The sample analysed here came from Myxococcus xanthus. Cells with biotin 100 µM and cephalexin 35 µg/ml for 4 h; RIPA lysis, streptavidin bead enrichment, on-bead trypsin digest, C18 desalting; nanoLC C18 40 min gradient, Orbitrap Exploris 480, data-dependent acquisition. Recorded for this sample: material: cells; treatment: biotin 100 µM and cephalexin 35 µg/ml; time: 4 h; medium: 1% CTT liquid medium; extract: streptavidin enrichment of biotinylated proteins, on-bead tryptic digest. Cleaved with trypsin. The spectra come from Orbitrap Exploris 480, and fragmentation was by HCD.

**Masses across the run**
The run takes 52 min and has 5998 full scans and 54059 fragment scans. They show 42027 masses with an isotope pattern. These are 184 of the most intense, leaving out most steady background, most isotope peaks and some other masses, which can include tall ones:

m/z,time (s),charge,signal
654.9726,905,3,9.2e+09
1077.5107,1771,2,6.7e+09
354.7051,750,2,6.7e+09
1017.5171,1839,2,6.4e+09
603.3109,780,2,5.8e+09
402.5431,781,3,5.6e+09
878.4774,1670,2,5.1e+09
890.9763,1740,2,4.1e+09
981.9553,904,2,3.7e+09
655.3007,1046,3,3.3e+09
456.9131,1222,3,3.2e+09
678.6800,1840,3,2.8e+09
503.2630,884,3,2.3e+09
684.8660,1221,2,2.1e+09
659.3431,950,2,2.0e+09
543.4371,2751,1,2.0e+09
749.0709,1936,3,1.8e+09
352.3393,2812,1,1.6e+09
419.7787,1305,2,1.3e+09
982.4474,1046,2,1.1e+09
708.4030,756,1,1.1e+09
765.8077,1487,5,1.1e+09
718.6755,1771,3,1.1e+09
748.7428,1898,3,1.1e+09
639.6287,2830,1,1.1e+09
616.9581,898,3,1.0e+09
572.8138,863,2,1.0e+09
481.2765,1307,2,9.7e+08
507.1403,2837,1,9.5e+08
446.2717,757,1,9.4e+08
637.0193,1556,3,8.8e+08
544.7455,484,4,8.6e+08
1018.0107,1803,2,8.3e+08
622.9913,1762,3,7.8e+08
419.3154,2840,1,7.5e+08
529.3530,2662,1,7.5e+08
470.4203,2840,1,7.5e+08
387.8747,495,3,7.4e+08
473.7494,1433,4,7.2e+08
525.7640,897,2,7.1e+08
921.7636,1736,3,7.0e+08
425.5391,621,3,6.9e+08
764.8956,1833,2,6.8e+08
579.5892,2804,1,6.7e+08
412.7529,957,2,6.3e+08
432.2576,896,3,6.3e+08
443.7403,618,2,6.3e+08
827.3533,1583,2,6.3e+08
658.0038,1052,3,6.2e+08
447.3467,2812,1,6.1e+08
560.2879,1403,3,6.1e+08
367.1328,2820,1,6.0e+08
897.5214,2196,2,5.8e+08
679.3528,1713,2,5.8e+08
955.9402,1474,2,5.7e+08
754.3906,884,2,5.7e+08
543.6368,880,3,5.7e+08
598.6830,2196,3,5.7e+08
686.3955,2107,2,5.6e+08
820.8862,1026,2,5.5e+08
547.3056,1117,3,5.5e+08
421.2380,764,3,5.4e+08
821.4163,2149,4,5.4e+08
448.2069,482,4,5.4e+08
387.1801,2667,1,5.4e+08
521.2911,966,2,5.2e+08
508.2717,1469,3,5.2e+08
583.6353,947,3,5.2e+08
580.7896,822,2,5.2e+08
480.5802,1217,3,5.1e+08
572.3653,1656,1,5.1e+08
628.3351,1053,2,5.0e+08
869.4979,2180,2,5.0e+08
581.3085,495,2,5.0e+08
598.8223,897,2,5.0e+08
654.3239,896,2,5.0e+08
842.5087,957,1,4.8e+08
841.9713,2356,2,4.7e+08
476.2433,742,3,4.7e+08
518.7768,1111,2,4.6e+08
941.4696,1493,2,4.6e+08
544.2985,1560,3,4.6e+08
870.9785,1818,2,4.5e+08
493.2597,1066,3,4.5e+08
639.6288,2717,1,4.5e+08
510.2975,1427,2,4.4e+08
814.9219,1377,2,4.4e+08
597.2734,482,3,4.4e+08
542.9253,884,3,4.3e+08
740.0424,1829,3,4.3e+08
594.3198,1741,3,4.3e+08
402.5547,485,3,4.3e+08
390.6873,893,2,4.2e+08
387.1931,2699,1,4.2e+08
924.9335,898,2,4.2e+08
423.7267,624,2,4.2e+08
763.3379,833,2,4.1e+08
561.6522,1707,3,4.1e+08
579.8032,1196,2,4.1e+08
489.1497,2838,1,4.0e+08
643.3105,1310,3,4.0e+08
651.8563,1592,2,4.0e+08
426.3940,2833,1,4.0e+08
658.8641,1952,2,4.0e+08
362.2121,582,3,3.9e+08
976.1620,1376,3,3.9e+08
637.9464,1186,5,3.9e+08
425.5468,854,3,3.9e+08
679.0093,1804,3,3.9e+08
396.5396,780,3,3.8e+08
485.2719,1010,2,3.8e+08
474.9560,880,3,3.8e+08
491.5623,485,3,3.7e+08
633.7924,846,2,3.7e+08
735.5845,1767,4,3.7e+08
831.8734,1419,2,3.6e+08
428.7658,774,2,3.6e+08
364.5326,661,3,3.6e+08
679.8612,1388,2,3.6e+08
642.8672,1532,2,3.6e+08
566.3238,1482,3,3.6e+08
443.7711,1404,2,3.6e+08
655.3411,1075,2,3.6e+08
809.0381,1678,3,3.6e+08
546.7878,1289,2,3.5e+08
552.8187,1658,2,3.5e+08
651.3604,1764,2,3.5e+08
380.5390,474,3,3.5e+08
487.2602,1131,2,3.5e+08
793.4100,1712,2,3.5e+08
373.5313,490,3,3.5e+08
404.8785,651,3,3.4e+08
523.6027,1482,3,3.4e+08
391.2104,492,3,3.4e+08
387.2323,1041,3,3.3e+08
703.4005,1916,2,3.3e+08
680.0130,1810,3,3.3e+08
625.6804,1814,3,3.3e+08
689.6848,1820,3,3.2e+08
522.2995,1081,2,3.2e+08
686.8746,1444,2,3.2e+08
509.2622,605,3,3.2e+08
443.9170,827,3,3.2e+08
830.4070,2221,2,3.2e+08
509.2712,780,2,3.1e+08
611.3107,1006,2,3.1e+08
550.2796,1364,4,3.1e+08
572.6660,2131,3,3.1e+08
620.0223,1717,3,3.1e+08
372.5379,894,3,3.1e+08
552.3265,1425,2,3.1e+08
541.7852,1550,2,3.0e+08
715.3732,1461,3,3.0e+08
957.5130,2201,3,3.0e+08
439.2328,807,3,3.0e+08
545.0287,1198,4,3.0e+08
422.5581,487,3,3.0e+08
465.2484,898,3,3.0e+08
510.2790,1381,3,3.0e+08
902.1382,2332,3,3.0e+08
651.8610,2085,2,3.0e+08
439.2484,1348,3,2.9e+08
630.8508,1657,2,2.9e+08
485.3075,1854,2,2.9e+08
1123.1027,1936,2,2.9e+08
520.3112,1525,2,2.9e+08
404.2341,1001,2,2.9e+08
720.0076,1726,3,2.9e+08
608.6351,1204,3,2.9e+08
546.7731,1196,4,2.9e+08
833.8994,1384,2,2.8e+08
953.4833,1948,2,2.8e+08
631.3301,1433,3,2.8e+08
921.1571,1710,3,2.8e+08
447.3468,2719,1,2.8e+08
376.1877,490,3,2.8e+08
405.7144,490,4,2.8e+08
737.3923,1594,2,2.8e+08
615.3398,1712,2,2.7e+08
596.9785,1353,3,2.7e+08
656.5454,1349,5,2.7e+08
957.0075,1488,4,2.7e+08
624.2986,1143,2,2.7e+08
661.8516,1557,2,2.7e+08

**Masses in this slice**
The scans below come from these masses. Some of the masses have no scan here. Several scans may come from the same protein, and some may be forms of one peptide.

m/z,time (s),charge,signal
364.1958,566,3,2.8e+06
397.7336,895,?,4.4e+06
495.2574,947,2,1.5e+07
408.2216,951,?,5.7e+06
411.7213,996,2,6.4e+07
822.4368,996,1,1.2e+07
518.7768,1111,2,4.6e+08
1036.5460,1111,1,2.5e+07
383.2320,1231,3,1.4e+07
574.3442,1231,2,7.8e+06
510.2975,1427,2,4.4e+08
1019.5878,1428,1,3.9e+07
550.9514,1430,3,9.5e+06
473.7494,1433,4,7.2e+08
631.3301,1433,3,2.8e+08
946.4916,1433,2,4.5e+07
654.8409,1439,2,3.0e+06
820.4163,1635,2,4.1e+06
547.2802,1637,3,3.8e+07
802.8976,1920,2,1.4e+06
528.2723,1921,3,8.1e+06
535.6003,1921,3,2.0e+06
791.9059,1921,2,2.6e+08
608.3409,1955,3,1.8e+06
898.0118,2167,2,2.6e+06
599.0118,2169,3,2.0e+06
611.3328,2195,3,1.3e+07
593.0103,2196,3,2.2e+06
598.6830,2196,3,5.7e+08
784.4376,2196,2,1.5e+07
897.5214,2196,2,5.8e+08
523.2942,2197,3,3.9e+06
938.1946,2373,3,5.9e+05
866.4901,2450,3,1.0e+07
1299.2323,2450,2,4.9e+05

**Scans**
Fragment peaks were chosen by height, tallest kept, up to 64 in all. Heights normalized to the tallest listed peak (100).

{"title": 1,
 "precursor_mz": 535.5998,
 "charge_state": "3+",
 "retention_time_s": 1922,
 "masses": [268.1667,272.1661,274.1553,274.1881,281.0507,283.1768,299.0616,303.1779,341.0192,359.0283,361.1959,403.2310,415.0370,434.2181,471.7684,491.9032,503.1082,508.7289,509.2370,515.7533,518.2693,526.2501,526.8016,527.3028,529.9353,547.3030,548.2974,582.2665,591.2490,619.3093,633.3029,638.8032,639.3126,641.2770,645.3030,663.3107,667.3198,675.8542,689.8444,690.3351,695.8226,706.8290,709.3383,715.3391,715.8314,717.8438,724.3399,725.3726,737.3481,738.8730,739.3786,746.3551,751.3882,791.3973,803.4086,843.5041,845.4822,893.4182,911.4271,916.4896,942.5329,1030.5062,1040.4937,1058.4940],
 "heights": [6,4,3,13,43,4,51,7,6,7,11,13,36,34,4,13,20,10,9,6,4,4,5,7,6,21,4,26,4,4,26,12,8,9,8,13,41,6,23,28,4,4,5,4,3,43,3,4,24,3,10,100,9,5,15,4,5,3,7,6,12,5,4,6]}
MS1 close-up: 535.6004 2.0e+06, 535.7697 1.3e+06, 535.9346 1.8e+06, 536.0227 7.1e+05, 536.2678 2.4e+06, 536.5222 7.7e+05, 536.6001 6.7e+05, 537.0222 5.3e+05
Best match: LGTGLFGGEGFIMQR + a sodium ion in place of a proton (+21.982 Da) (site open) (confidence 90%)
Protein: TIGR00266 family protein (MXAN_0412, Q1DF90)
Peak identities: y4 2+ (274.1553), y2 (303.1779), y3 (434.2181), y9 2+ (508.7289), y4 (547.3030), y10 2+ (582.2665), y11 2+ (638.8032), y12 2+ (667.3198), y13-NH3 2+ (709.3383), y13 2+ (717.8438), y14-H2O 2+ (737.3481), y14 2+ (746.3551), y6 (751.3882), b10-H2O (893.4182), b10 (911.4271), b11-H2O (1040.4937), b11 (1058.4940)

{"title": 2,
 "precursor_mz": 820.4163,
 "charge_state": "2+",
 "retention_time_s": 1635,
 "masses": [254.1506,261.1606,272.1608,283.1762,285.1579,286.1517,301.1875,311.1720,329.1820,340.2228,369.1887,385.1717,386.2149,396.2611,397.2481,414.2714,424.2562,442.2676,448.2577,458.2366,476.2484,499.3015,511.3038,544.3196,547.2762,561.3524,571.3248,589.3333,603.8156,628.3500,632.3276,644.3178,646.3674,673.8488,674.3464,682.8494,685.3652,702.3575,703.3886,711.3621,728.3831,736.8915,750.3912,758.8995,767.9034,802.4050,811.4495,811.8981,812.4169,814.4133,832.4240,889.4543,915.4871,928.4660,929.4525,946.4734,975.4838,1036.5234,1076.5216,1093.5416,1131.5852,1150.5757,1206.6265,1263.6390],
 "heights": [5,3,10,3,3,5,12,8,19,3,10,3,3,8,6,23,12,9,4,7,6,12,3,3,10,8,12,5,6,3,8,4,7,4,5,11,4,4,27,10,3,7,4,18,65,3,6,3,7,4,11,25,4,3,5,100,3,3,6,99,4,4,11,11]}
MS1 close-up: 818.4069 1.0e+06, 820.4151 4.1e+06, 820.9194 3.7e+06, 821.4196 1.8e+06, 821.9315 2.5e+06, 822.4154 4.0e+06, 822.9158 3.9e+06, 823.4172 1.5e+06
Best match: LGTGLFGGEGFIM(+57.02)QR (confidence 45%); else LGTGLFGGE(+57.02)GFIMQR (confidence 20%)
The fragments leave the site open.
Protein: TIGR00266 family protein (MXAN_0412, Q1DF90), if the peptide is right
Peak identities for the first candidate: b3-H2O (254.1506), b3 (272.1608), y2-NH3 (286.1517), a4 (301.1875), b4-H2O (311.1720), b4 (329.1820), a5 (414.2714), b5-H2O (424.2562), b5 (442.2676), b6-H2O (571.3248), b6 (589.3333), b7-H2O (628.3500), b7 (646.3674), b8-H2O (685.3652), b8 (703.3886), parent-NH3 2+ (811.8981), b9-H2O (814.4133), b9 (832.4240), b10 (889.4543), b11 (1036.5234), b12-H2O (1131.5852)

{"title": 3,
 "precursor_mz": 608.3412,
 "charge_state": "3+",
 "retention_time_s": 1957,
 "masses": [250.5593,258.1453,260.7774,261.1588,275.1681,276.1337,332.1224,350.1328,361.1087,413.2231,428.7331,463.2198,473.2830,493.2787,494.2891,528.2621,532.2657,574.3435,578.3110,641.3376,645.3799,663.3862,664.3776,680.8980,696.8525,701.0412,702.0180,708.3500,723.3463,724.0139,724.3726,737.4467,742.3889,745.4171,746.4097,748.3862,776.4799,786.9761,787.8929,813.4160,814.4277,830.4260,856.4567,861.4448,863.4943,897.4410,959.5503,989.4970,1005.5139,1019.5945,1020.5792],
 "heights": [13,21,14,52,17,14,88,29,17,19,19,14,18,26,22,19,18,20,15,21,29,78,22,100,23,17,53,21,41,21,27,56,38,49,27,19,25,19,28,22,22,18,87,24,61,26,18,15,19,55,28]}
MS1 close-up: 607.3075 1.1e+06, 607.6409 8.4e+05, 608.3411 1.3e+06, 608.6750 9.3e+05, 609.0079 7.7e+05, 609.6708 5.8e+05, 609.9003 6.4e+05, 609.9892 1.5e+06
Best match: DSFLAAAKGVSLGIAFQK (confidence 99%)
Protein: TIGR00266 family protein (MXAN_0412, Q1DF90)
Peak identities: y2-NH3 (258.1453), int FL (261.1588), y2 (275.1681), int FQ (276.1337), b3-H2O (332.1224), b3 (350.1328), b4 (463.2198), y9-NH3 2+ (473.2830), y4 (493.2787), y11 2+ (574.3435), y13 2+ (645.3799), y6 (663.3862), y14 2+ (680.8980), y15 2+ (737.4467), y7 (776.4799), b17-NH3 2+ (830.4260), b9 (861.4448), y8 (863.4943), y10 (1019.5945)

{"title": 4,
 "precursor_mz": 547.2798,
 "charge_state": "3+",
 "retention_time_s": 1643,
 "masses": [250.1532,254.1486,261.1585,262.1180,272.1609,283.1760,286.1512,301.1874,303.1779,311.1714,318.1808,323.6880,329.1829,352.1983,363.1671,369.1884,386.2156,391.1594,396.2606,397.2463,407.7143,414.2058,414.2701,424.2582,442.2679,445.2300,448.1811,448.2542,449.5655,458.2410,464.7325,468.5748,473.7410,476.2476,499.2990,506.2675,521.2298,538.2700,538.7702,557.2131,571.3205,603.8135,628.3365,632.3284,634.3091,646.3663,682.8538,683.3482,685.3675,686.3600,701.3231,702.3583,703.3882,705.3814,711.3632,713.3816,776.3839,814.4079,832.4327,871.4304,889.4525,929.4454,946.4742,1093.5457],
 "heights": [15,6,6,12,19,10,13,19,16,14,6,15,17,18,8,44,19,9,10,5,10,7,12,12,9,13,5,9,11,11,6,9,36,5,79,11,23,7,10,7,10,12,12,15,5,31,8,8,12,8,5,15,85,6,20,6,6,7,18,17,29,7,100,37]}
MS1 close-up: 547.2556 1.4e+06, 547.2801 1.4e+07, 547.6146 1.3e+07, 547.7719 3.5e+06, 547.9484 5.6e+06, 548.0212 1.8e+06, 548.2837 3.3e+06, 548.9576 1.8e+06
Best match: LGTGLFGGE(+57.02)GFIMQR (confidence 35%); else LGTGLFGGEGFIM(+57.02)QR (confidence 35%)
The fragments leave the site open.
Protein: TIGR00266 family protein (MXAN_0412, Q1DF90), if the peptide is right
Peak identities for the first candidate: b3-H2O (254.1486), b3 (272.1609), y2-NH3 (286.1512), y2 (303.1779), b4-H2O (311.1714), b4 (329.1829), b5-H2O (424.2582), b5 (442.2679), b6-H2O (571.3205), b7-H2O (628.3365), b7 (646.3663), b8-H2O (685.3675), b8 (703.3882), b9-H2O (871.4304), b9 (889.4525), b10 (946.4742), b11 (1093.5457)

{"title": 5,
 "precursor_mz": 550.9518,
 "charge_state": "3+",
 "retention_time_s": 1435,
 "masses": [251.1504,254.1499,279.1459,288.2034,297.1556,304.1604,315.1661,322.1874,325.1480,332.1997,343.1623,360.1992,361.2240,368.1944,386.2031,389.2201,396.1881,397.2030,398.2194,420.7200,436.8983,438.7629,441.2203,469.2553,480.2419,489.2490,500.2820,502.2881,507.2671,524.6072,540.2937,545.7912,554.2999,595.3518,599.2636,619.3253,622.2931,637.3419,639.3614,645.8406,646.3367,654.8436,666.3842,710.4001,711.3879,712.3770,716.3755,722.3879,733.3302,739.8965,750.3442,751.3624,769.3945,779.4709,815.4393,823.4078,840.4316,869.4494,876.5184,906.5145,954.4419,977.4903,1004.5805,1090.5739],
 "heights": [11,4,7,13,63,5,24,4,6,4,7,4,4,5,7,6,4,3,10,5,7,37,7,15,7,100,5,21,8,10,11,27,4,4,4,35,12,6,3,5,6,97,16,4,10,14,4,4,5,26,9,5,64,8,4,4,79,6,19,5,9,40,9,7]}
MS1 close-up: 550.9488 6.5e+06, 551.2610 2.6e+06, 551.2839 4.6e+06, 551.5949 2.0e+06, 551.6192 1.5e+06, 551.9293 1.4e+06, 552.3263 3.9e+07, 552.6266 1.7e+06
Best match: GDGLAFIHAGGTLHER (confidence 99%)
Protein: TIGR00266 family protein (MXAN_0412, Q1DF90)
Peak identities: int IH (251.1504), y2 (304.1604), a4 (315.1661), int IHA (322.1874), b4-H2O (325.1480), int LAF (332.1997), b4 (343.1623), int GLAF (389.2201), b5-H2O (396.1881), b8-H2O 2+ (397.2030), int FIH (398.2194), y8 2+ (420.7200), y3 (441.2203), int AFIH (469.2553), y9-H2O 2+ (480.2419), y9 2+ (489.2490), y10 2+ (545.7912), y4 (554.2999), y11 2+ (619.3253), y5-H2O (637.3419), y12-H2O 2+ (645.8406), y12-NH3 2+ (646.3367), y12 2+ (654.8436), y13 2+ (711.3879), y6 (712.3770), y14 2+ (739.8965), y7 (769.3945), y8-NH3 (823.4078), y8 (840.4316), y9 (977.4903), y10 (1090.5739)

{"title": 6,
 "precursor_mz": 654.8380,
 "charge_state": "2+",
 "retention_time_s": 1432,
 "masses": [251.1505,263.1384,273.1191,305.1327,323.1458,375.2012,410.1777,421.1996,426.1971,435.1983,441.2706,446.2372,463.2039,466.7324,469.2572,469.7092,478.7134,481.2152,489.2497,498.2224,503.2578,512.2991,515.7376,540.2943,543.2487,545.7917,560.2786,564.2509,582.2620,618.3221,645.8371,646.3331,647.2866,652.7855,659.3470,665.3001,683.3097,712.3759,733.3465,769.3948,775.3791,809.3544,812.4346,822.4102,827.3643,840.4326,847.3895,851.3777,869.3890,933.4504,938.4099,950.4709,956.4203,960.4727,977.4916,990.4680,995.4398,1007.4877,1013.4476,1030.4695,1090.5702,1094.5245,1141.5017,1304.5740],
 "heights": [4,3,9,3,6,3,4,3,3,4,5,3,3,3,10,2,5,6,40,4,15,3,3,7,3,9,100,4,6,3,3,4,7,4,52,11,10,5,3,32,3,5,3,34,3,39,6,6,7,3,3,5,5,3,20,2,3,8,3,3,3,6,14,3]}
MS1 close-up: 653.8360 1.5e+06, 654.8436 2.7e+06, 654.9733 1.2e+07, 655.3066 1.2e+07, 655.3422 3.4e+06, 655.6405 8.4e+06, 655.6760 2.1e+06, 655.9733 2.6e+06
Compared with scan 5, the neutral mass is about 342.17 Da lighter. Recurring here: scan 5's y6, y7, y8, y9, y9 2+, y10 and y10 2+.
Best match: AFIHAGGTLHER (confidence 90%)
Protein: TIGR00266 family protein (MXAN_0412, Q1DF90)
Peak identities: int HAGG (323.1458), b4 (469.2572), y9 2+ (489.2497), a5 (512.2991), b5 (540.2943), y10 2+ (545.7917), parent-H2O 2+ (645.8371), parent-NH3 2+ (646.3331), y6 (712.3759), y7 (769.3948), y8 (840.4326), y9-NH3 (960.4727), y9 (977.4916), y10 (1090.5702)

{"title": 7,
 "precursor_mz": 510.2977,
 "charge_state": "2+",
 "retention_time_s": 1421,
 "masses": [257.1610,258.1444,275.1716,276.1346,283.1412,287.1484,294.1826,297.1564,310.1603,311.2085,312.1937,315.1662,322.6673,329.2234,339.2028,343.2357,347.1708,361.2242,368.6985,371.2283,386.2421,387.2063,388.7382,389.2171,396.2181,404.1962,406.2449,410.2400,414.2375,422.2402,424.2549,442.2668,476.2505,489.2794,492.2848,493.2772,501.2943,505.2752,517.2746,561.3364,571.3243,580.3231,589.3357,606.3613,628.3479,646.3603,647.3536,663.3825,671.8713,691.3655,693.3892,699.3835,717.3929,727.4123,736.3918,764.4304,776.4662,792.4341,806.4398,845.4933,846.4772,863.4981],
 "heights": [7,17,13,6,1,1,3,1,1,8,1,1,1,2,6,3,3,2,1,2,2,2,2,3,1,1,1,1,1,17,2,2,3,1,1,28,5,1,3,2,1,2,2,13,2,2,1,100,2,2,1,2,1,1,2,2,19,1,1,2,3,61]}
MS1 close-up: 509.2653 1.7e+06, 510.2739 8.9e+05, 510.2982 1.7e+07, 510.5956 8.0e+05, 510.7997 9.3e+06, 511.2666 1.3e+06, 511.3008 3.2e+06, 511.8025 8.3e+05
Against scan 3, the neutral mass is about 803.42 Da lighter. Shared peaks include that scan's y2, y4, y6, y7 and y8.
Best match: GVSLGIAFQK (confidence 99%)
Protein: TIGR00266 family protein (MXAN_0412, Q1DF90)
Peak identities: y2-H2O (257.1610), y2-NH3 (258.1444), y2 (275.1716), int FQ (276.1346), b4-H2O (339.2028), int AFQ (347.1708), int SLGI (371.2283), a5 (386.2421), y7 2+ (388.7382), int GIAF (389.2171), b5 (414.2375), y3 (422.2402), y4-NH3 (476.2505), y4 (493.2772), parent-H2O 2+ (501.2943), y5-NH3 (589.3357), y5 (606.3613), y6-NH3 (646.3603), y6 (663.3825), b8-H2O (727.4123), y7 (776.4662), y8-H2O (845.4933), y8-NH3 (846.4772), y8 (863.4981)

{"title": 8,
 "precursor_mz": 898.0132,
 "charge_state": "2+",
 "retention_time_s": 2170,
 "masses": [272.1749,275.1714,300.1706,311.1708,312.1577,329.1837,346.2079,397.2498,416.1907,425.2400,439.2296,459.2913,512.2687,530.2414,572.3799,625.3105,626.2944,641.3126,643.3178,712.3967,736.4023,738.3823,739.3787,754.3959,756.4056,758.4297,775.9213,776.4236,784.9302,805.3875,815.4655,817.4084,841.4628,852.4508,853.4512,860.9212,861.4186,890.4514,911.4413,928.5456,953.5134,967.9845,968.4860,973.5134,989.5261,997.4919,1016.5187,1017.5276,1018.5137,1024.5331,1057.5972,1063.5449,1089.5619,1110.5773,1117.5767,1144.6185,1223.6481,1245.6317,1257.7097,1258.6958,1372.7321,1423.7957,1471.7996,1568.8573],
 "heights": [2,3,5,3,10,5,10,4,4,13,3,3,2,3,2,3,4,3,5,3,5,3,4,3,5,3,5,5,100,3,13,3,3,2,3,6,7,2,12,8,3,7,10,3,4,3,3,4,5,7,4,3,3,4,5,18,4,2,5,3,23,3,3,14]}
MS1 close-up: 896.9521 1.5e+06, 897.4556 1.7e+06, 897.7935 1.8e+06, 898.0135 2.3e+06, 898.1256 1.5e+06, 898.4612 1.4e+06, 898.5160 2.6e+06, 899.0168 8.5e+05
Best match: IIPVN(+0.98)LSELGGELIAQK (confidence 99%)
Protein: TIGR00266 family protein (MXAN_0412, Q1DF90)
Peak identities: y2 (275.1714), int PVN(+0.98) (312.1577), y3-NH3 (329.1837), y3 (346.2079), int IPVN(+0.98) (425.2400), y4 (459.2913), int PVN(+0.98)LS (512.2687), y5 (572.3799), int PVN(+0.98)LSE (641.3126), y14 2+ (736.4023), y7 (758.4297), y15-H2O 2+ (775.9213), y15-NH3 2+ (776.4236), y15 2+ (784.9302), y8 (815.4655), y16 2+ (841.4628), y9 (928.5456), y10 (1057.5972), y11 (1144.6185), b12 (1223.6481), y12 (1257.7097), y13 (1372.7321), y14 (1471.7996), y15 (1568.8573)

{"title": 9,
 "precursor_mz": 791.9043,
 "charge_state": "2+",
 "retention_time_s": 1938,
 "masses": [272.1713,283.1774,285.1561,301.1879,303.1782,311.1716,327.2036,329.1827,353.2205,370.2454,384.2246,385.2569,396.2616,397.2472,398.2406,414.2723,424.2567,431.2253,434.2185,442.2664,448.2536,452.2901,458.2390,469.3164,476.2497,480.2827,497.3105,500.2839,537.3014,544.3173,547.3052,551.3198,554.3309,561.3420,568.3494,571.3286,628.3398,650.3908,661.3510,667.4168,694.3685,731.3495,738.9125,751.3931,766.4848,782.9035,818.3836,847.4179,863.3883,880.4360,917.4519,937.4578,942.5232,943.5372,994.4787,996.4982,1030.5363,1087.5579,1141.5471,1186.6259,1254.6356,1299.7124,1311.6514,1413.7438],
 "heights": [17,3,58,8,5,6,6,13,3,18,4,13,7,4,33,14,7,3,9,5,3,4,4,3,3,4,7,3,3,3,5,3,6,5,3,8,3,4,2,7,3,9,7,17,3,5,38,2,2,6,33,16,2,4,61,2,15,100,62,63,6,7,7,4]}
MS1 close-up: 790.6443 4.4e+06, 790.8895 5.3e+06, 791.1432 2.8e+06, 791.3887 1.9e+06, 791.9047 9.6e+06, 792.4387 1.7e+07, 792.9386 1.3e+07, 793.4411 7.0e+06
Relative to scan 1, the neutral mass is about 21.98 Da lighter. Recurring here: that scan's y2, y3, y4 and y6.
Best match: LGTGLFGGEGFIMQR (confidence 99%)
Protein: TIGR00266 family protein (MXAN_0412, Q1DF90)
Peak identities: a4 (301.1879), y2 (303.1782), b4-H2O (311.1716), b4 (329.1827), a5 (414.2723), b5-H2O (424.2567), y3 (434.2185), b5 (442.2664), y4 (547.3052), b6-H2O (571.3286), b7-H2O (628.3398), y5 (694.3685), y6 (751.3931), parent-H2O 2+ (782.9035), y7 (880.4360), y8 (937.4578), y9 (994.4787), y10 (1141.5471), y11 (1254.6356), y12 (1311.6514)
Likely co-fragmented peptide: AVNIVGLVSC(+57.02)ADLPR, charge 2, m/z 792.44; its peaks: y2 (272.1713), b3 (285.1561), y3 (385.2569), b4 (398.2406), b5 (497.3105), y4 (500.2839), b6 (554.3309), b7 (667.4168), y6 (731.3495), b8 (766.4848), y7 (818.3836), y8 (917.4519), y9 (1030.5363), y10 (1087.5579), y11 (1186.6259), y12 (1299.7124)

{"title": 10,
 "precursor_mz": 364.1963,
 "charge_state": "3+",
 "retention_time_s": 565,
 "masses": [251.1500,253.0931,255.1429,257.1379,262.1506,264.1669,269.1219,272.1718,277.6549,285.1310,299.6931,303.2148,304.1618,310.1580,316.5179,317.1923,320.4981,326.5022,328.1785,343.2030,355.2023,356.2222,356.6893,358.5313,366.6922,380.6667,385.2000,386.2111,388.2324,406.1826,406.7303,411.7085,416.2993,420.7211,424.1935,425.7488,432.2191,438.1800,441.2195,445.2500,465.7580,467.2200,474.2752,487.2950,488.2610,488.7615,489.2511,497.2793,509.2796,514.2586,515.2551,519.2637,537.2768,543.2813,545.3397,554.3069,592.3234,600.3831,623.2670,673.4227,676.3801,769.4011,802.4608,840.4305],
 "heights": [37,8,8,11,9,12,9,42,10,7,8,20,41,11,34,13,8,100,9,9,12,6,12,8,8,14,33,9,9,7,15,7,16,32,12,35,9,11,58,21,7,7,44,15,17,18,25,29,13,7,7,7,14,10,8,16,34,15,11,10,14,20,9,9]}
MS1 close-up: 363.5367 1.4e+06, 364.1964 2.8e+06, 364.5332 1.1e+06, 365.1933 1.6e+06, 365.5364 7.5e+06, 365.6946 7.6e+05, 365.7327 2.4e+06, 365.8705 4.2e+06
Relative to scan 6, this peptide measures about 218.09 Da lighter. The peaks in common include that scan's y7, y8 and y9 2+.
Best match: IHAGGTLHER (confidence 99%)
Protein: TIGR00266 family protein (MXAN_0412, Q1DF90)
Peak identities: b2 (251.1500), y7 3+ (257.1379), y4 2+ (277.6549), y2 (304.1618), y9 3+ (326.5022), y5 2+ (328.1785), y6 2+ (356.6893), y7 2+ (385.2000), y8-H2O 2+ (411.7085), y8 2+ (420.7211), y3-NH3 (424.1935), y3 (441.2195), y9 2+ (489.2511), a6 (509.2796), b6-H2O (519.2637), b6 (537.2768), y4 (554.3069), y7 (769.4011), y8 (840.4305)

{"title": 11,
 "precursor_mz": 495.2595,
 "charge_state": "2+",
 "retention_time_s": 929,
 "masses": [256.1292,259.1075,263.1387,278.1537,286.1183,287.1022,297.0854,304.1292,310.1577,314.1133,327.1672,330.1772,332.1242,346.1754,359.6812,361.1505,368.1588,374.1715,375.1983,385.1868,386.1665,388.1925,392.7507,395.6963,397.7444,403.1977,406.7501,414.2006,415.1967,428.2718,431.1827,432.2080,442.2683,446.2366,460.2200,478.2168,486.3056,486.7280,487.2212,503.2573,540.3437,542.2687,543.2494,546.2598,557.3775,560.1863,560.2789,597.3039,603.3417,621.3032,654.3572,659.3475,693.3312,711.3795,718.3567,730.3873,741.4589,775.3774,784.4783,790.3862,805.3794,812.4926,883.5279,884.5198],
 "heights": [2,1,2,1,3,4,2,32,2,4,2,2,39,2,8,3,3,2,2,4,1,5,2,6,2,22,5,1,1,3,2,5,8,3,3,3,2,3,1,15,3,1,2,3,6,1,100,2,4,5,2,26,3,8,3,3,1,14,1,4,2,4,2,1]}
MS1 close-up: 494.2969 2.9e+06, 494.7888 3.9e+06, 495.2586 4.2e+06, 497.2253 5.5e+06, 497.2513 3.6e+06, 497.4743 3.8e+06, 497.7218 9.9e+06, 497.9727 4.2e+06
Best match: TLGPGEM(+15.99)LR (confidence 90%)
Protein: TIGR00266 family protein (MXAN_0412, Q1DF90)
Peak identities: y6 2+ (359.6812), y7 2+ (388.1925), y5 (621.3032), y6-CH4SO (654.3572), y7-CH4SO (711.3795), y6 (718.3567), y7 (775.3774)

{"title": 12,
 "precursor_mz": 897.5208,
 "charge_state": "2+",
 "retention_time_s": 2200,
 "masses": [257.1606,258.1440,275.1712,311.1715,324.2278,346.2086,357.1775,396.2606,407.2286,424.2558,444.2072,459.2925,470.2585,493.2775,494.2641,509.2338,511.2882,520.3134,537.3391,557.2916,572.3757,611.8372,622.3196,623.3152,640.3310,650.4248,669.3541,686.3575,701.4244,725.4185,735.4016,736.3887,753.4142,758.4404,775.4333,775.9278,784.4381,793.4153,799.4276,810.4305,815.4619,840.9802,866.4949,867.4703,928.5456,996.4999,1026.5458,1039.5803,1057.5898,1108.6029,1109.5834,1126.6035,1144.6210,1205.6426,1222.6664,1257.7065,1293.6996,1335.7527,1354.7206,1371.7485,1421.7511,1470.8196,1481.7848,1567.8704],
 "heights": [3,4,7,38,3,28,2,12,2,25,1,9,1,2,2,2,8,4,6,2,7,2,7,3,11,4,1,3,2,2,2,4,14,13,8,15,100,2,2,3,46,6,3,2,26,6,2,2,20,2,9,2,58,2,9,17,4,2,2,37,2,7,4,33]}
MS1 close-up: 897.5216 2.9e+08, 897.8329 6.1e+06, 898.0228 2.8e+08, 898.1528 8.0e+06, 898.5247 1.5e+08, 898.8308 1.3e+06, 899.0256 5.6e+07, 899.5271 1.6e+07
Relative to scan 8, the neutral mass is about 0.98 Da lighter. Recurring here: that scan's y4, y5, y7, y8, y9, y10, y11 and y12. Moved by the same mass, divided by the ion's charge: scan 8's b12 to 1222.6664, y13 to 1371.7485, y14 to 1470.8196, y15 to 1567.8704, y15 2+ to 784.4381.
Best match: IIPVNLSELGGELIAQK (confidence 99%)
Protein: TIGR00266 family protein (MXAN_0412, Q1DF90)
Peak identities: y2-H2O (257.1606), y2-NH3 (258.1440), y2 (275.1712), int PVN (311.1715), b3 (324.2278), y3 (346.2086), int ELGG (357.1775), int IPVN (424.2558), int NLSE (444.2072), y4 (459.2925), int PVNLS (511.2882), b5-NH3 (520.3134), b5 (537.3391), y5 (572.3757), int PVNLSE (640.3310), b6 (650.4248), y6 (701.4244), y7 (758.4404), y15-H2O 2+ (775.4333), y15-NH3 2+ (775.9278), y15 2+ (784.4381), y8 (815.4619), y16 2+ (840.9802), b8 (866.4949), y9 (928.5456), y10-H2O (1039.5803), y10 (1057.5898), y11-H2O (1126.6035), y11 (1144.6210), b12-NH3 (1205.6426), b12 (1222.6664), y12 (1257.7065), b13 (1335.7527), y13-NH3 (1354.7206), y13 (1371.7485), y14 (1470.8196), y15 (1567.8704)

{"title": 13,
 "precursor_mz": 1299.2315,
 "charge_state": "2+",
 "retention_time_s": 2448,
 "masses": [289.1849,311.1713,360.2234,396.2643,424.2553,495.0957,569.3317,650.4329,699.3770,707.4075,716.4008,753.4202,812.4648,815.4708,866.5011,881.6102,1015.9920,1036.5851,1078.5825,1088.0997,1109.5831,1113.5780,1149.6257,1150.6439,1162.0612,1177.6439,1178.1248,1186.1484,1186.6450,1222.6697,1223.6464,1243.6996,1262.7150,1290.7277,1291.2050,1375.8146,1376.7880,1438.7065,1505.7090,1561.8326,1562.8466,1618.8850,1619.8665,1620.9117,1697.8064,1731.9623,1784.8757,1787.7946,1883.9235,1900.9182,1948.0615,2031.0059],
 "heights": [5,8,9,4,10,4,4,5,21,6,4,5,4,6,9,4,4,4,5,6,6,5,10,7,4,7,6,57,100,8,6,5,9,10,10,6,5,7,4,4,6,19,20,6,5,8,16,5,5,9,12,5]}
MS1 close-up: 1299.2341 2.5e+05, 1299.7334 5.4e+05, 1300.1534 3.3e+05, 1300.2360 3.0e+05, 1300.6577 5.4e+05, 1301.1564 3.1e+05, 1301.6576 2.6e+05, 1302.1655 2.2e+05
Against scan 12, the neutral mass is about 803.42 Da heavier. The peaks in common include scan 12's b6, b8 and b12. Moved by the same mass: that scan's y2 to 1078.5825 (y10 here), y3 to 1149.6257 (y11 here), y4 to 1262.7150 (y12 here), y5 to 1375.8146 (y13 here), y7 to 1561.8326 (y15 here).
Best match: IIPVNLSELGGELIAQKDSFLAAAK (confidence 99%)
Protein: TIGR00266 family protein (MXAN_0412, Q1DF90)
Peak identities: y3 (289.1849), int PVN (311.1713), y4 (360.2234), int IPVN (424.2553), b6 (650.4329), y7 (707.4075), b8 (866.5011), b10 (1036.5851), y10 (1078.5825), y21 2+ (1088.0997), y11 (1149.6257), y23-NH3 2+ (1177.6439), y23 2+ (1186.1484), y23 2+ 13C (1186.6450), b12 (1222.6697), y12 (1262.7150), parent-NH3 2+ (1290.7277), y13 (1375.8146), y15 (1561.8326), y15 13C (1562.8466), y16 (1618.8850), y17 (1731.9623), y19 (1948.0615)
Likely co-fragmented peptide: ALAELAFVSC(+57.02)VMADTAHLPAEQVR, charge 2, m/z 1300.15; its peaks: b6 (569.3317), y6 (699.3770), b7 (716.4008), y7 (812.4648), b8 (815.4708), y13 (1438.7065), y15 (1697.8064), y17 (1883.9235)

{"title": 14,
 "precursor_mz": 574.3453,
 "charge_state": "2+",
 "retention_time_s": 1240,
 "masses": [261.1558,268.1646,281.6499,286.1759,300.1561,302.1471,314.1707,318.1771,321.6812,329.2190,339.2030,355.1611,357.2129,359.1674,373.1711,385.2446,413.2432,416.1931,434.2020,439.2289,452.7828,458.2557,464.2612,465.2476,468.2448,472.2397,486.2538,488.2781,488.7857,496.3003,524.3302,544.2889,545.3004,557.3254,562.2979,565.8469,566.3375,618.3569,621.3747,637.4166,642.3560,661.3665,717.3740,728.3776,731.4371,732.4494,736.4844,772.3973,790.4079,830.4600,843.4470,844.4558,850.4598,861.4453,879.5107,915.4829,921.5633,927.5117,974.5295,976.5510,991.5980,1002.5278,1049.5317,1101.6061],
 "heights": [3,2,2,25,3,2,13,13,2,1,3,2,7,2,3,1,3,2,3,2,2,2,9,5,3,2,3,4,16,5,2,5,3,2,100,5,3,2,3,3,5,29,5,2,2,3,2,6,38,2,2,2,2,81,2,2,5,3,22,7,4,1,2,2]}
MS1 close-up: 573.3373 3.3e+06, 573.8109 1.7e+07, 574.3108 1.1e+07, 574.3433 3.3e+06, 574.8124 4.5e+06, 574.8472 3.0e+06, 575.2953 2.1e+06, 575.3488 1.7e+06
Compared with scan 7, the neutral mass is about 128.10 Da heavier. Shifted by that mass, divided by the ion's charge: that scan's y4 to 621.3747 (y5 here), y7 2+ to 452.7828 (y8 2+ here), y8 to 991.5980 (y9 here).
Best match: GVSLGIAFQKK (confidence 90%)
Protein: TIGR00266 family protein (MXAN_0412, Q1DF90)
Peak identities: a4 (329.2190), b4-H2O (339.2030), b4 (357.2129), y8 2+ (452.7828), y9 2+ (496.3003), y5 (621.3747), y9 (991.5980)
Likely co-fragmented peptide: TAIAEVPFGGGK, charge 2, m/z 573.81; its peaks: y3 (261.1558), b3 (286.1759), y4 (318.1771), y5 (465.2476), b5 (486.2538), y6 (562.2979), y7 (661.3665), y8 (790.4079), y9 (861.4453), y10 (974.5295)

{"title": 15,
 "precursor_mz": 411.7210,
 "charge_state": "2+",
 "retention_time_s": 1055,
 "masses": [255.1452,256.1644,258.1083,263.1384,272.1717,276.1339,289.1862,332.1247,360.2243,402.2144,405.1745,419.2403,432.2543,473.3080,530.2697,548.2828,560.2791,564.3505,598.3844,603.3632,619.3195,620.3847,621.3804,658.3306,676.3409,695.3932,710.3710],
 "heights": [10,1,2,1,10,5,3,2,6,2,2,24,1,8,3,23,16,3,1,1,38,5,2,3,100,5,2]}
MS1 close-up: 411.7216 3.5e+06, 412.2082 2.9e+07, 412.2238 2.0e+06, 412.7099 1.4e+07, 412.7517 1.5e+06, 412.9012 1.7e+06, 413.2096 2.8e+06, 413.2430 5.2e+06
Best match: DSFLAAAK (confidence 99%)
Protein: TIGR00266 family protein (MXAN_0412, Q1DF90)
Peak identities: int LAA (256.1644), y3 (289.1862), b3-H2O (332.1247), y4 (360.2243), y5 (473.3080), y6 (620.3847), b7-H2O (658.3306), b7 (676.3409)
Likely co-fragmented peptide: FGAEFPR, charge 2, m/z 412.21; its peaks: y2 (272.1717), b3 (276.1339), b4 (405.1745), y3 (419.2403), y4 (548.2828), y5 (619.3195)

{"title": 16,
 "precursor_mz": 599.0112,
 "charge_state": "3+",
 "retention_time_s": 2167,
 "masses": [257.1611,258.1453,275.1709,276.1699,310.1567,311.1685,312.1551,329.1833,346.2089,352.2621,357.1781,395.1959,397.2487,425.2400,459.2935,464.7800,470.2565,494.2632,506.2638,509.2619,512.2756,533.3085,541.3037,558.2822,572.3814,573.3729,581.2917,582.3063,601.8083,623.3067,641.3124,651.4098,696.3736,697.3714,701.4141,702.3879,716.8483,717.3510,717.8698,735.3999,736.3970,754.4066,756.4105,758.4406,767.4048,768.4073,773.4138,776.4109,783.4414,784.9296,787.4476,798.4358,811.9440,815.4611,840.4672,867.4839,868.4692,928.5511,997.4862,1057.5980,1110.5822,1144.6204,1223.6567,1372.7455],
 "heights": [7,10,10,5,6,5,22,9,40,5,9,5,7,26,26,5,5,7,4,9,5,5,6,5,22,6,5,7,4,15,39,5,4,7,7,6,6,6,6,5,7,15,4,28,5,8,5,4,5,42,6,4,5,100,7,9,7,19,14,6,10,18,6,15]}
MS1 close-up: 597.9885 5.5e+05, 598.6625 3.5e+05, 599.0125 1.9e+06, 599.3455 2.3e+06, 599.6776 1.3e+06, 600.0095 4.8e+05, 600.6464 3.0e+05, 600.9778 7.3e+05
The same neutral mass as scan 8, at another charge and at about the same time. Recurring here: scan 8's y7, y8, y9, y10, y11, y13, y14 2+ and y15 2+.
Best match: IIPVN(+0.98)LSELGGELIAQK (confidence 95%)
Protein: TIGR00266 family protein (MXAN_0412, Q1DF90)
Peak identities: y2-H2O (257.1611), y2-NH3 (258.1453), y2 (275.1709), int PVN(+0.98) (312.1551), y3-NH3 (329.1833), y3 (346.2089), int ELGG (357.1781), int IPVN(+0.98) (425.2400), y4 (459.2935), y9 2+ (464.7800), int PVN(+0.98)LS (512.2756), y5 (572.3814), int PVN(+0.98)LSE (641.3124), b6 (651.4098), y6 (701.4141), y14 2+ (736.3970), y7 (758.4406), y15-NH3 2+ (776.4109), y15 2+ (784.9296), y8-NH3 (798.4358), y8 (815.4611), b8 (867.4839), y9 (928.5511), y10 (1057.5980), y11 (1144.6204), b12 (1223.6567), y13 (1372.7455)

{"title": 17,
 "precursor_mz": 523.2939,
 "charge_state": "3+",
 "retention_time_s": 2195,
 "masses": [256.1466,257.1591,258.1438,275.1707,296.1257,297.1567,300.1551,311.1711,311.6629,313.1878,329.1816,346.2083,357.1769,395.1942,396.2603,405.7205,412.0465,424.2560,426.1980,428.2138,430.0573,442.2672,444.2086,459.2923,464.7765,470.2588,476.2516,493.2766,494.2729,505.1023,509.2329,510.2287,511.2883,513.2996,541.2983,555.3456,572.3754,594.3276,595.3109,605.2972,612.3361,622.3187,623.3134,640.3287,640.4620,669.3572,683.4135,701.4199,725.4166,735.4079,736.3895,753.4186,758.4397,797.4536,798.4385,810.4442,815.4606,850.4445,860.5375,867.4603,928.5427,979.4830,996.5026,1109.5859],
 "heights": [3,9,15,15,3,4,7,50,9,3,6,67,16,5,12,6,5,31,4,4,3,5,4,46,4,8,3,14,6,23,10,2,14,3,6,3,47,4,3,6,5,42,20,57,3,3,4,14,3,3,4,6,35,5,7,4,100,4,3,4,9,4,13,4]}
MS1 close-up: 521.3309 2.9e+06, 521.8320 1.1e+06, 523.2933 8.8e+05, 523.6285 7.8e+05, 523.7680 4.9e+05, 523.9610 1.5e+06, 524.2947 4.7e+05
Against scan 12, this peptide measures about 226.17 Da lighter. The two peak together, so the shorter may have broken off the longer in the ion source. Recurring here: that scan's y2, y3, y4, y5, y6, y7, y8 and y9. Shifted by that mass: that scan's b5 to 311.1711 (b3 here), b6 to 424.2560 (b4 here), b8 to 640.3287 (b6 here), b12 to 996.5026 (b10 here), b13 to 1109.5859 (b11 here).
Best match: PVNLSELGGELIAQK (confidence 99%)
Protein: TIGR00266 family protein (MXAN_0412, Q1DF90)
Peak identities: y2-H2O (257.1591), y2-NH3 (258.1438), y2 (275.1707), int ELG (300.1551), b3 (311.1711), int IAQ (313.1878), y3-NH3 (329.1816), y3 (346.2083), int ELGG (357.1769), a4 (396.2603), b4 (424.2560), y4-NH3 (442.2672), int NLSE (444.2086), y4 (459.2923), y9 2+ (464.7765), b5-H2O (493.2766), b5 (511.2883), y5-NH3 (555.3456), y5 (572.3754), a6 (612.3361), b6-H2O (622.3187), b6 (640.3287), y6-H2O (683.4135), y6 (701.4199), a7 (725.4166), b7-H2O (735.4079), b7-NH3 (736.3895), b7 (753.4186), y7 (758.4397), y8-H2O (797.4536), y8-NH3 (798.4385), b8 (810.4442), y8 (815.4606), b9 (867.4603), y9 (928.5427), b10-NH3 (979.4830), b10 (996.5026), b11 (1109.5859)

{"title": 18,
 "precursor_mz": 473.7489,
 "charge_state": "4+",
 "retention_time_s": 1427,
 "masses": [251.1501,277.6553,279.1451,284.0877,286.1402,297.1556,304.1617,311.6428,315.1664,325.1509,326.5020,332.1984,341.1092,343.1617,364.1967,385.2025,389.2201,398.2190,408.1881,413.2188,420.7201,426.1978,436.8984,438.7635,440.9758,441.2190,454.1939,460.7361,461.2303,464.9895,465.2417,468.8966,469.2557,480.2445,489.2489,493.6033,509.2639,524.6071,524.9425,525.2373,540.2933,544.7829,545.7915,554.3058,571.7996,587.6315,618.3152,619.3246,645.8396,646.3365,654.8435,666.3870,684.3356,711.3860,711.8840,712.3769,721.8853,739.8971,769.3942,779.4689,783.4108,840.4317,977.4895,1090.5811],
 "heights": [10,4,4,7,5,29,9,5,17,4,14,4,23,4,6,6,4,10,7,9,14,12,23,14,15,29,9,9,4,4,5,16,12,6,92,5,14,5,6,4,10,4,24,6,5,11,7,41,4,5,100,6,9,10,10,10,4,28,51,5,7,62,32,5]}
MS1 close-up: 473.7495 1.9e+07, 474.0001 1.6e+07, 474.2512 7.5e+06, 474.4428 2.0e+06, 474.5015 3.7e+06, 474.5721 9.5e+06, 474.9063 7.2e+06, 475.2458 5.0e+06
Against scan 5, this peptide measures about 241.13 Da heavier. The peaks in common include scan 5's y8 2+, y9, y9 2+, y10, y10 2+, y12 2+, y13 2+ and y14 2+.
Best match: LQGDGLAFIHAGGTLHER (confidence 99%)
Protein: TIGR00266 family protein (MXAN_0412, Q1DF90)
Peak identities: int IH (251.1501), y4 2+ (277.6553), int DGL (286.1402), y2 (304.1617), y9 3+ (326.5020), int LAF (332.1984), int GDGL (343.1617), y10 3+ (364.1967), y7 2+ (385.2025), int GLAF (389.2201), int FIH (398.2190), y11 3+ (413.2188), y8 2+ (420.7201), y12 3+ (436.8984), y3 (441.2190), b5-NH3 (454.1939), int AFIH (469.2557), y9-H2O 2+ (480.2445), y9 2+ (489.2489), y14 3+ (493.6033), y10 2+ (545.7915), y4 (554.3058), b13 2+ (619.3246), y12-H2O 2+ (645.8396), y12-NH3 2+ (646.3365), y12 2+ (654.8435), y13 2+ (711.3860), y13 2+ 13C (711.8840), y6 (712.3769), y14 2+ (739.8971), y7 (769.3942), y8 (840.4317), y9 (977.4895), y10 (1090.5811)

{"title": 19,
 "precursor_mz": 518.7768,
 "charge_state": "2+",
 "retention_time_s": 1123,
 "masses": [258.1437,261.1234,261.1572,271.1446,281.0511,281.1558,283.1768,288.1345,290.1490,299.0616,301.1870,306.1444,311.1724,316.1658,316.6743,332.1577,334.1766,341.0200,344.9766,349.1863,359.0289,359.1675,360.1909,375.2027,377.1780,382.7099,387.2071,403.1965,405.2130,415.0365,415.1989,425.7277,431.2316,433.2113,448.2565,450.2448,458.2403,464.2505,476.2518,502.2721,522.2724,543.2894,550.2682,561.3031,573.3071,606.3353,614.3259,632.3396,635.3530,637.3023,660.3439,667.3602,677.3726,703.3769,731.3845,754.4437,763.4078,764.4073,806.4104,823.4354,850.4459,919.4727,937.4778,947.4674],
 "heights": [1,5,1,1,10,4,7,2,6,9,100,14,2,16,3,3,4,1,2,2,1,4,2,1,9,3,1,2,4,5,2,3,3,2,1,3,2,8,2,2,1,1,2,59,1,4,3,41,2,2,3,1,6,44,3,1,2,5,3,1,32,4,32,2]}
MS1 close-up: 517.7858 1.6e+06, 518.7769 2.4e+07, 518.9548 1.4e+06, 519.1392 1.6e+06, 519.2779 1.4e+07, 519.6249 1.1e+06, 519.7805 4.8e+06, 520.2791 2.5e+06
Best match: VSFAAPYPGK (confidence 99%)
Protein: TIGR00266 family protein (MXAN_0412, Q1DF90)
Peak identities: int PY (261.1234), y5 2+ (281.1558), y3-H2O (283.1768), int SFA-H2O (288.1345), int FAA (290.1490), y3 (301.1870), int SFA (306.1444), b3-H2O (316.1658), y6 2+ (316.6743), int APY (332.1577), b3 (334.1766), b4-H2O (387.2071), int AAPY (403.1965), b4 (405.2130), int PYPG (415.1989), y8 2+ (425.7277), a5 (448.2565), b5-H2O (458.2403), y4 (464.2505), b5 (476.2518), y5 (561.3031), b6 (573.3071), y6 (632.3396), y7 (703.3769), y8 (850.4459), y9-H2O (919.4727), y9 (937.4778)

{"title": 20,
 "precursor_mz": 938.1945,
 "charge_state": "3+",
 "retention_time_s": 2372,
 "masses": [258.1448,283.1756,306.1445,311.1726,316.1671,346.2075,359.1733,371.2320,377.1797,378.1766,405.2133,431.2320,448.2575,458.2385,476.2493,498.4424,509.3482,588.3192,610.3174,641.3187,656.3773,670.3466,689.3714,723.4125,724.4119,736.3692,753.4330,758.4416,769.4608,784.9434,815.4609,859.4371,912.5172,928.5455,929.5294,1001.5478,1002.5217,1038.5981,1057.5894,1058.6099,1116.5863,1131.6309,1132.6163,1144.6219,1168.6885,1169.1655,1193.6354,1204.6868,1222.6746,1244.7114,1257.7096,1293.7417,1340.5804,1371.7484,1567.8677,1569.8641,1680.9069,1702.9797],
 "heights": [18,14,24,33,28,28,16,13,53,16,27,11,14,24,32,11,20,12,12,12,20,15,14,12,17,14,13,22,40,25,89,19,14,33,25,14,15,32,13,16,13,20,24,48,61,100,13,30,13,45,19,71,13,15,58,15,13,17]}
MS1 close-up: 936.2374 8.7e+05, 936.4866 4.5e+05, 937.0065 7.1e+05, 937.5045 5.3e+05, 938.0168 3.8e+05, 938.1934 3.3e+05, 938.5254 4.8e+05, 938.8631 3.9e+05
Best match: VSFAAPYPGKIIPVNLSELGGELIAQK with an M+1 precursor (confidence 99%)
Protein: TIGR00266 family protein (MXAN_0412, Q1DF90)
Peak identities: y2-NH3 (258.1448), int PGK (283.1756), int SFA (306.1445), int PVN (311.1726), b3-H2O (316.1671), y3 (346.2075), int SFAA (377.1797), b4 (405.2133), a5 (448.2575), b5-H2O (458.2385), b5 (476.2493), int PGKII (509.3482), int PYPGKI (656.3773), b7 (736.3692), y7 (758.4416), y8 (815.4609), y9 (928.5455), y20 2+ (1038.5981), y10 (1057.5894), b11 (1131.6309), y11 (1144.6219), b12 (1244.7114), y12 (1257.7096), y13 (1371.7484), y15 (1567.8677)

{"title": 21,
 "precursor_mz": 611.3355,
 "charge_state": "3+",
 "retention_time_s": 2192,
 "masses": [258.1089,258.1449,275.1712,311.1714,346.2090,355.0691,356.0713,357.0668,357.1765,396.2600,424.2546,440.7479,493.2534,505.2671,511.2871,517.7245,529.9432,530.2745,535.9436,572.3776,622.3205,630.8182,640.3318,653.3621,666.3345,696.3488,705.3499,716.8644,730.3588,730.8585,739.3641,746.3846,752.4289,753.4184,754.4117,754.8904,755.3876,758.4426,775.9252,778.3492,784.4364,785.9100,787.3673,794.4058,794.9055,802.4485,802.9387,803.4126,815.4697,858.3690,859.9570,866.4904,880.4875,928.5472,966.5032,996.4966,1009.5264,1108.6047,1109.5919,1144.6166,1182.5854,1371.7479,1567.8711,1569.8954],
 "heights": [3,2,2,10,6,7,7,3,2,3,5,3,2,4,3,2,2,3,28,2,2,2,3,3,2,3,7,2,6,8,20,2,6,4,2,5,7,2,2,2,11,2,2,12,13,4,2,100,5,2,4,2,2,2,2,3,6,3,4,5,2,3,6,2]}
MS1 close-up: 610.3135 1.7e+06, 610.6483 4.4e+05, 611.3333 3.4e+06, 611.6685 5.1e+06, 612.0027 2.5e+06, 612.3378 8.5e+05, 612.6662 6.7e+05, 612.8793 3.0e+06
Relative to scan 12, this peptide measures about 37.96 Da heavier. Shared peaks include that scan's b8, y2, y3 and y5. Moved by the same mass, divided by the ion's charge: scan 12's y9 to 966.5032, y11 to 1182.5854, y15 2+ to 803.4126, y16 2+ to 859.9570.
Best match: IIPVNLSELGGELIAQK + a potassium ion in place of a proton (+37.956 Da) (site open) (confidence 90%)
Protein: TIGR00266 family protein (MXAN_0412, Q1DF90)
Peak identities: y2-NH3 (258.1449), y2 (275.1712), int PVN (311.1714), y3 (346.2090), int ELGG (357.1765), int IPVN (424.2546), int PVNLS (511.2871), y15 3+ (535.9436), y5 (572.3776), int PVNLSE (640.3318), y13-H2O 2+ (696.3488), y13 2+ (705.3499), y6 (739.3641), y14-NH3 2+ (746.3846), y14 2+ (754.8904), y14 2+ 13C (755.3876), y15-H2O 2+ (794.4058), y15-NH3 2+ (794.9055), y15 2+ (803.4126), y16 2+ (859.9570), b8 (866.4904), y9 (966.5032), y11 (1182.5854)

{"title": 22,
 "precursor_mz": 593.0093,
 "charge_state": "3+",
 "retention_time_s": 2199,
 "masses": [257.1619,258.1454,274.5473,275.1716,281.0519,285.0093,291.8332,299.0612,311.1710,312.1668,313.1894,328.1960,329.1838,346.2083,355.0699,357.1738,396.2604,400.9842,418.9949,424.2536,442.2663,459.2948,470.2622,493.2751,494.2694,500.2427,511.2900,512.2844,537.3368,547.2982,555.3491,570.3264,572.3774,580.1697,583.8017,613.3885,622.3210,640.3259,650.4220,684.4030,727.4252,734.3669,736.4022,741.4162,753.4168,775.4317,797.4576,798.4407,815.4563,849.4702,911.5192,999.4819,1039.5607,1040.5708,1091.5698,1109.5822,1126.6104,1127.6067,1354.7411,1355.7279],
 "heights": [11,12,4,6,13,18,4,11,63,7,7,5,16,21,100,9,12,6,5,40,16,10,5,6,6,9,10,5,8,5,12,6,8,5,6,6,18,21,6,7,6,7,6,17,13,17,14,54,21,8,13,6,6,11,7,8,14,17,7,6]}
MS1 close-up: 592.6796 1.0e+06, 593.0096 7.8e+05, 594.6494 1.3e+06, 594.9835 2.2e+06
Best match: none found

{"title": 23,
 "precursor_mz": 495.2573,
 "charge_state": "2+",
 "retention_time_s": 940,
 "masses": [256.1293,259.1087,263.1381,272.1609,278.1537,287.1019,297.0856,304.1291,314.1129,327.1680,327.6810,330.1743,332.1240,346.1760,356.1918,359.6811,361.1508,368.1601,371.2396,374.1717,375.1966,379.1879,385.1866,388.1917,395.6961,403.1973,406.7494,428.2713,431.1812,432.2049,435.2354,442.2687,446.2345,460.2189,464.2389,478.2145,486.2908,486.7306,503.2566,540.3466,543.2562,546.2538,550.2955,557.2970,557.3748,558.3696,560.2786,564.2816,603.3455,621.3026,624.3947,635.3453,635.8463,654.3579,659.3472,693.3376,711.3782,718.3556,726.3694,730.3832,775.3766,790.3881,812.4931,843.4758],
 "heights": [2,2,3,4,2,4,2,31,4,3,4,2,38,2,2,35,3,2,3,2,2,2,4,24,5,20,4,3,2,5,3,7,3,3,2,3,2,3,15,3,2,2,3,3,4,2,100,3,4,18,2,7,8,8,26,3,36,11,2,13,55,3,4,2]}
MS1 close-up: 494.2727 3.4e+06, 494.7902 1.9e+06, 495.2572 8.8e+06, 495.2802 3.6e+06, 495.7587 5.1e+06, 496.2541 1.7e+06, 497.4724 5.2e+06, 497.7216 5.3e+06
Same precursor as scan 11 and at about the same time. Shared peaks include scan 11's y5, y6, y6 2+, y7 and y7 2+.
Best match: TLGPGEM(+15.99)LR (confidence 99%)
Protein: TIGR00266 family protein (MXAN_0412, Q1DF90)
Peak identities: b3 (272.1609), y6-CH4SO 2+ (327.6810), y7-CH4SO 2+ (356.1918), y6 2+ (359.6811), y3-CH4SO (371.2396), y7-H2O 2+ (379.1879), y7 2+ (388.1917), y3 (435.2354), y4 (564.2816), y5 (621.3026), y6-CH4SO (654.3579), y7-CH4SO (711.3782), y6 (718.3556), y7 (775.3766)

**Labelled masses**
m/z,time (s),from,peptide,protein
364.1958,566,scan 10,IHAGGTLHER,TIGR00266 family protein (Q1DF90)
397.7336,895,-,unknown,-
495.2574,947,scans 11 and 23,TLGPGEM(+15.99)LR,TIGR00266 family protein (Q1DF90)
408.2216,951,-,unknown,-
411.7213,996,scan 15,DSFLAAAK,TIGR00266 family protein (Q1DF90)
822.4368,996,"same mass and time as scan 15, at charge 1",DSFLAAAK,TIGR00266 family protein (Q1DF90)
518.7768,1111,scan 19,VSFAAPYPGK,TIGR00266 family protein (Q1DF90)
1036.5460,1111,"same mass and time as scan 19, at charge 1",VSFAAPYPGK,TIGR00266 family protein (Q1DF90)
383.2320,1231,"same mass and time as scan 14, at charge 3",GVSLGIAFQKK,TIGR00266 family protein (Q1DF90)
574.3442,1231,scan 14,GVSLGIAFQKK,TIGR00266 family protein (Q1DF90)
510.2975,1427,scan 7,GVSLGIAFQK,TIGR00266 family protein (Q1DF90)
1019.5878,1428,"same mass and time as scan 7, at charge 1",GVSLGIAFQK,TIGR00266 family protein (Q1DF90)
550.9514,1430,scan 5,GDGLAFIHAGGTLHER,TIGR00266 family protein (Q1DF90)
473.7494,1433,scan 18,LQGDGLAFIHAGGTLHER,TIGR00266 family protein (Q1DF90)
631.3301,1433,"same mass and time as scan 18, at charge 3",LQGDGLAFIHAGGTLHER,TIGR00266 family protein (Q1DF90)
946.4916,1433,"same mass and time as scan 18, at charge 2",LQGDGLAFIHAGGTLHER,TIGR00266 family protein (Q1DF90)
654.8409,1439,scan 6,AFIHAGGTLHER,TIGR00266 family protein (Q1DF90)
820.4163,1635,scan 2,LGTGLFGGEGFIM(+57.02)QR (only a guess),"TIGR00266 family protein (Q1DF90), if the peptide is right"
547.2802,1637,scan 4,LGTGLFGGE(+57.02)GFIMQR (only a guess),"TIGR00266 family protein (Q1DF90), if the peptide is right"
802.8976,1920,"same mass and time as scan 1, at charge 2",LGTGLFGGEGFIMQR + a sodium ion in place of a proton (+21.982 Da) (site open),TIGR00266 family protein (Q1DF90)
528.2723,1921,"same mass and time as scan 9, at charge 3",LGTGLFGGEGFIMQR,TIGR00266 family protein (Q1DF90)
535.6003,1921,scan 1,"LGTGLFGGEGFIMQR, carrying a sodium ion in place of a proton (+21.982 Da) at an undetermined site",TIGR00266 family protein (Q1DF90)
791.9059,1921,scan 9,LGTGLFGGEGFIMQR,TIGR00266 family protein (Q1DF90)
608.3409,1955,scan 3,DSFLAAAKGVSLGIAFQK,TIGR00266 family protein (Q1DF90)
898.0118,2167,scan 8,IIPVN(+0.98)LSELGGELIAQK,TIGR00266 family protein (Q1DF90)
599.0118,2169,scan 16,IIPVN(+0.98)LSELGGELIAQK,TIGR00266 family protein (Q1DF90)
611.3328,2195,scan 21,IIPVNLSELGGELIAQK with a potassium ion in place of a proton (+37.956 Da); the site is not settled,TIGR00266 family protein (Q1DF90)
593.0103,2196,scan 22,unknown,-
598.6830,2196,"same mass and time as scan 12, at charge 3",IIPVNLSELGGELIAQK,TIGR00266 family protein (Q1DF90)
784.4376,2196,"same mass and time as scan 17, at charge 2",PVNLSELGGELIAQK,TIGR00266 family protein (Q1DF90)
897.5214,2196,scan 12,IIPVNLSELGGELIAQK,TIGR00266 family protein (Q1DF90)
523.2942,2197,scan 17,PVNLSELGGELIAQK,TIGR00266 family protein (Q1DF90)
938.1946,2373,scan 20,VSFAAPYPGKIIPVNLSELGGELIAQK with an M+1 precursor,TIGR00266 family protein (Q1DF90)
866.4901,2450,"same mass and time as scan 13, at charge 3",IIPVNLSELGGELIAQKDSFLAAAK,TIGR00266 family protein (Q1DF90)
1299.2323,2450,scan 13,IIPVNLSELGGELIAQKDSFLAAAK,TIGR00266 family protein (Q1DF90)

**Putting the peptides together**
- Scans 1, 3, 5, 6, 7, 8, 9, 10, 11, 12, 13, 14, 15, 16, 17, 18, 19, 20, 21 and 23: 15 peptides of TIGR00266 family protein (MXAN_0412, Q1DF90). These scans cover residues 92-179 of its 265 residues. Scans 2 and 4 may belong here too.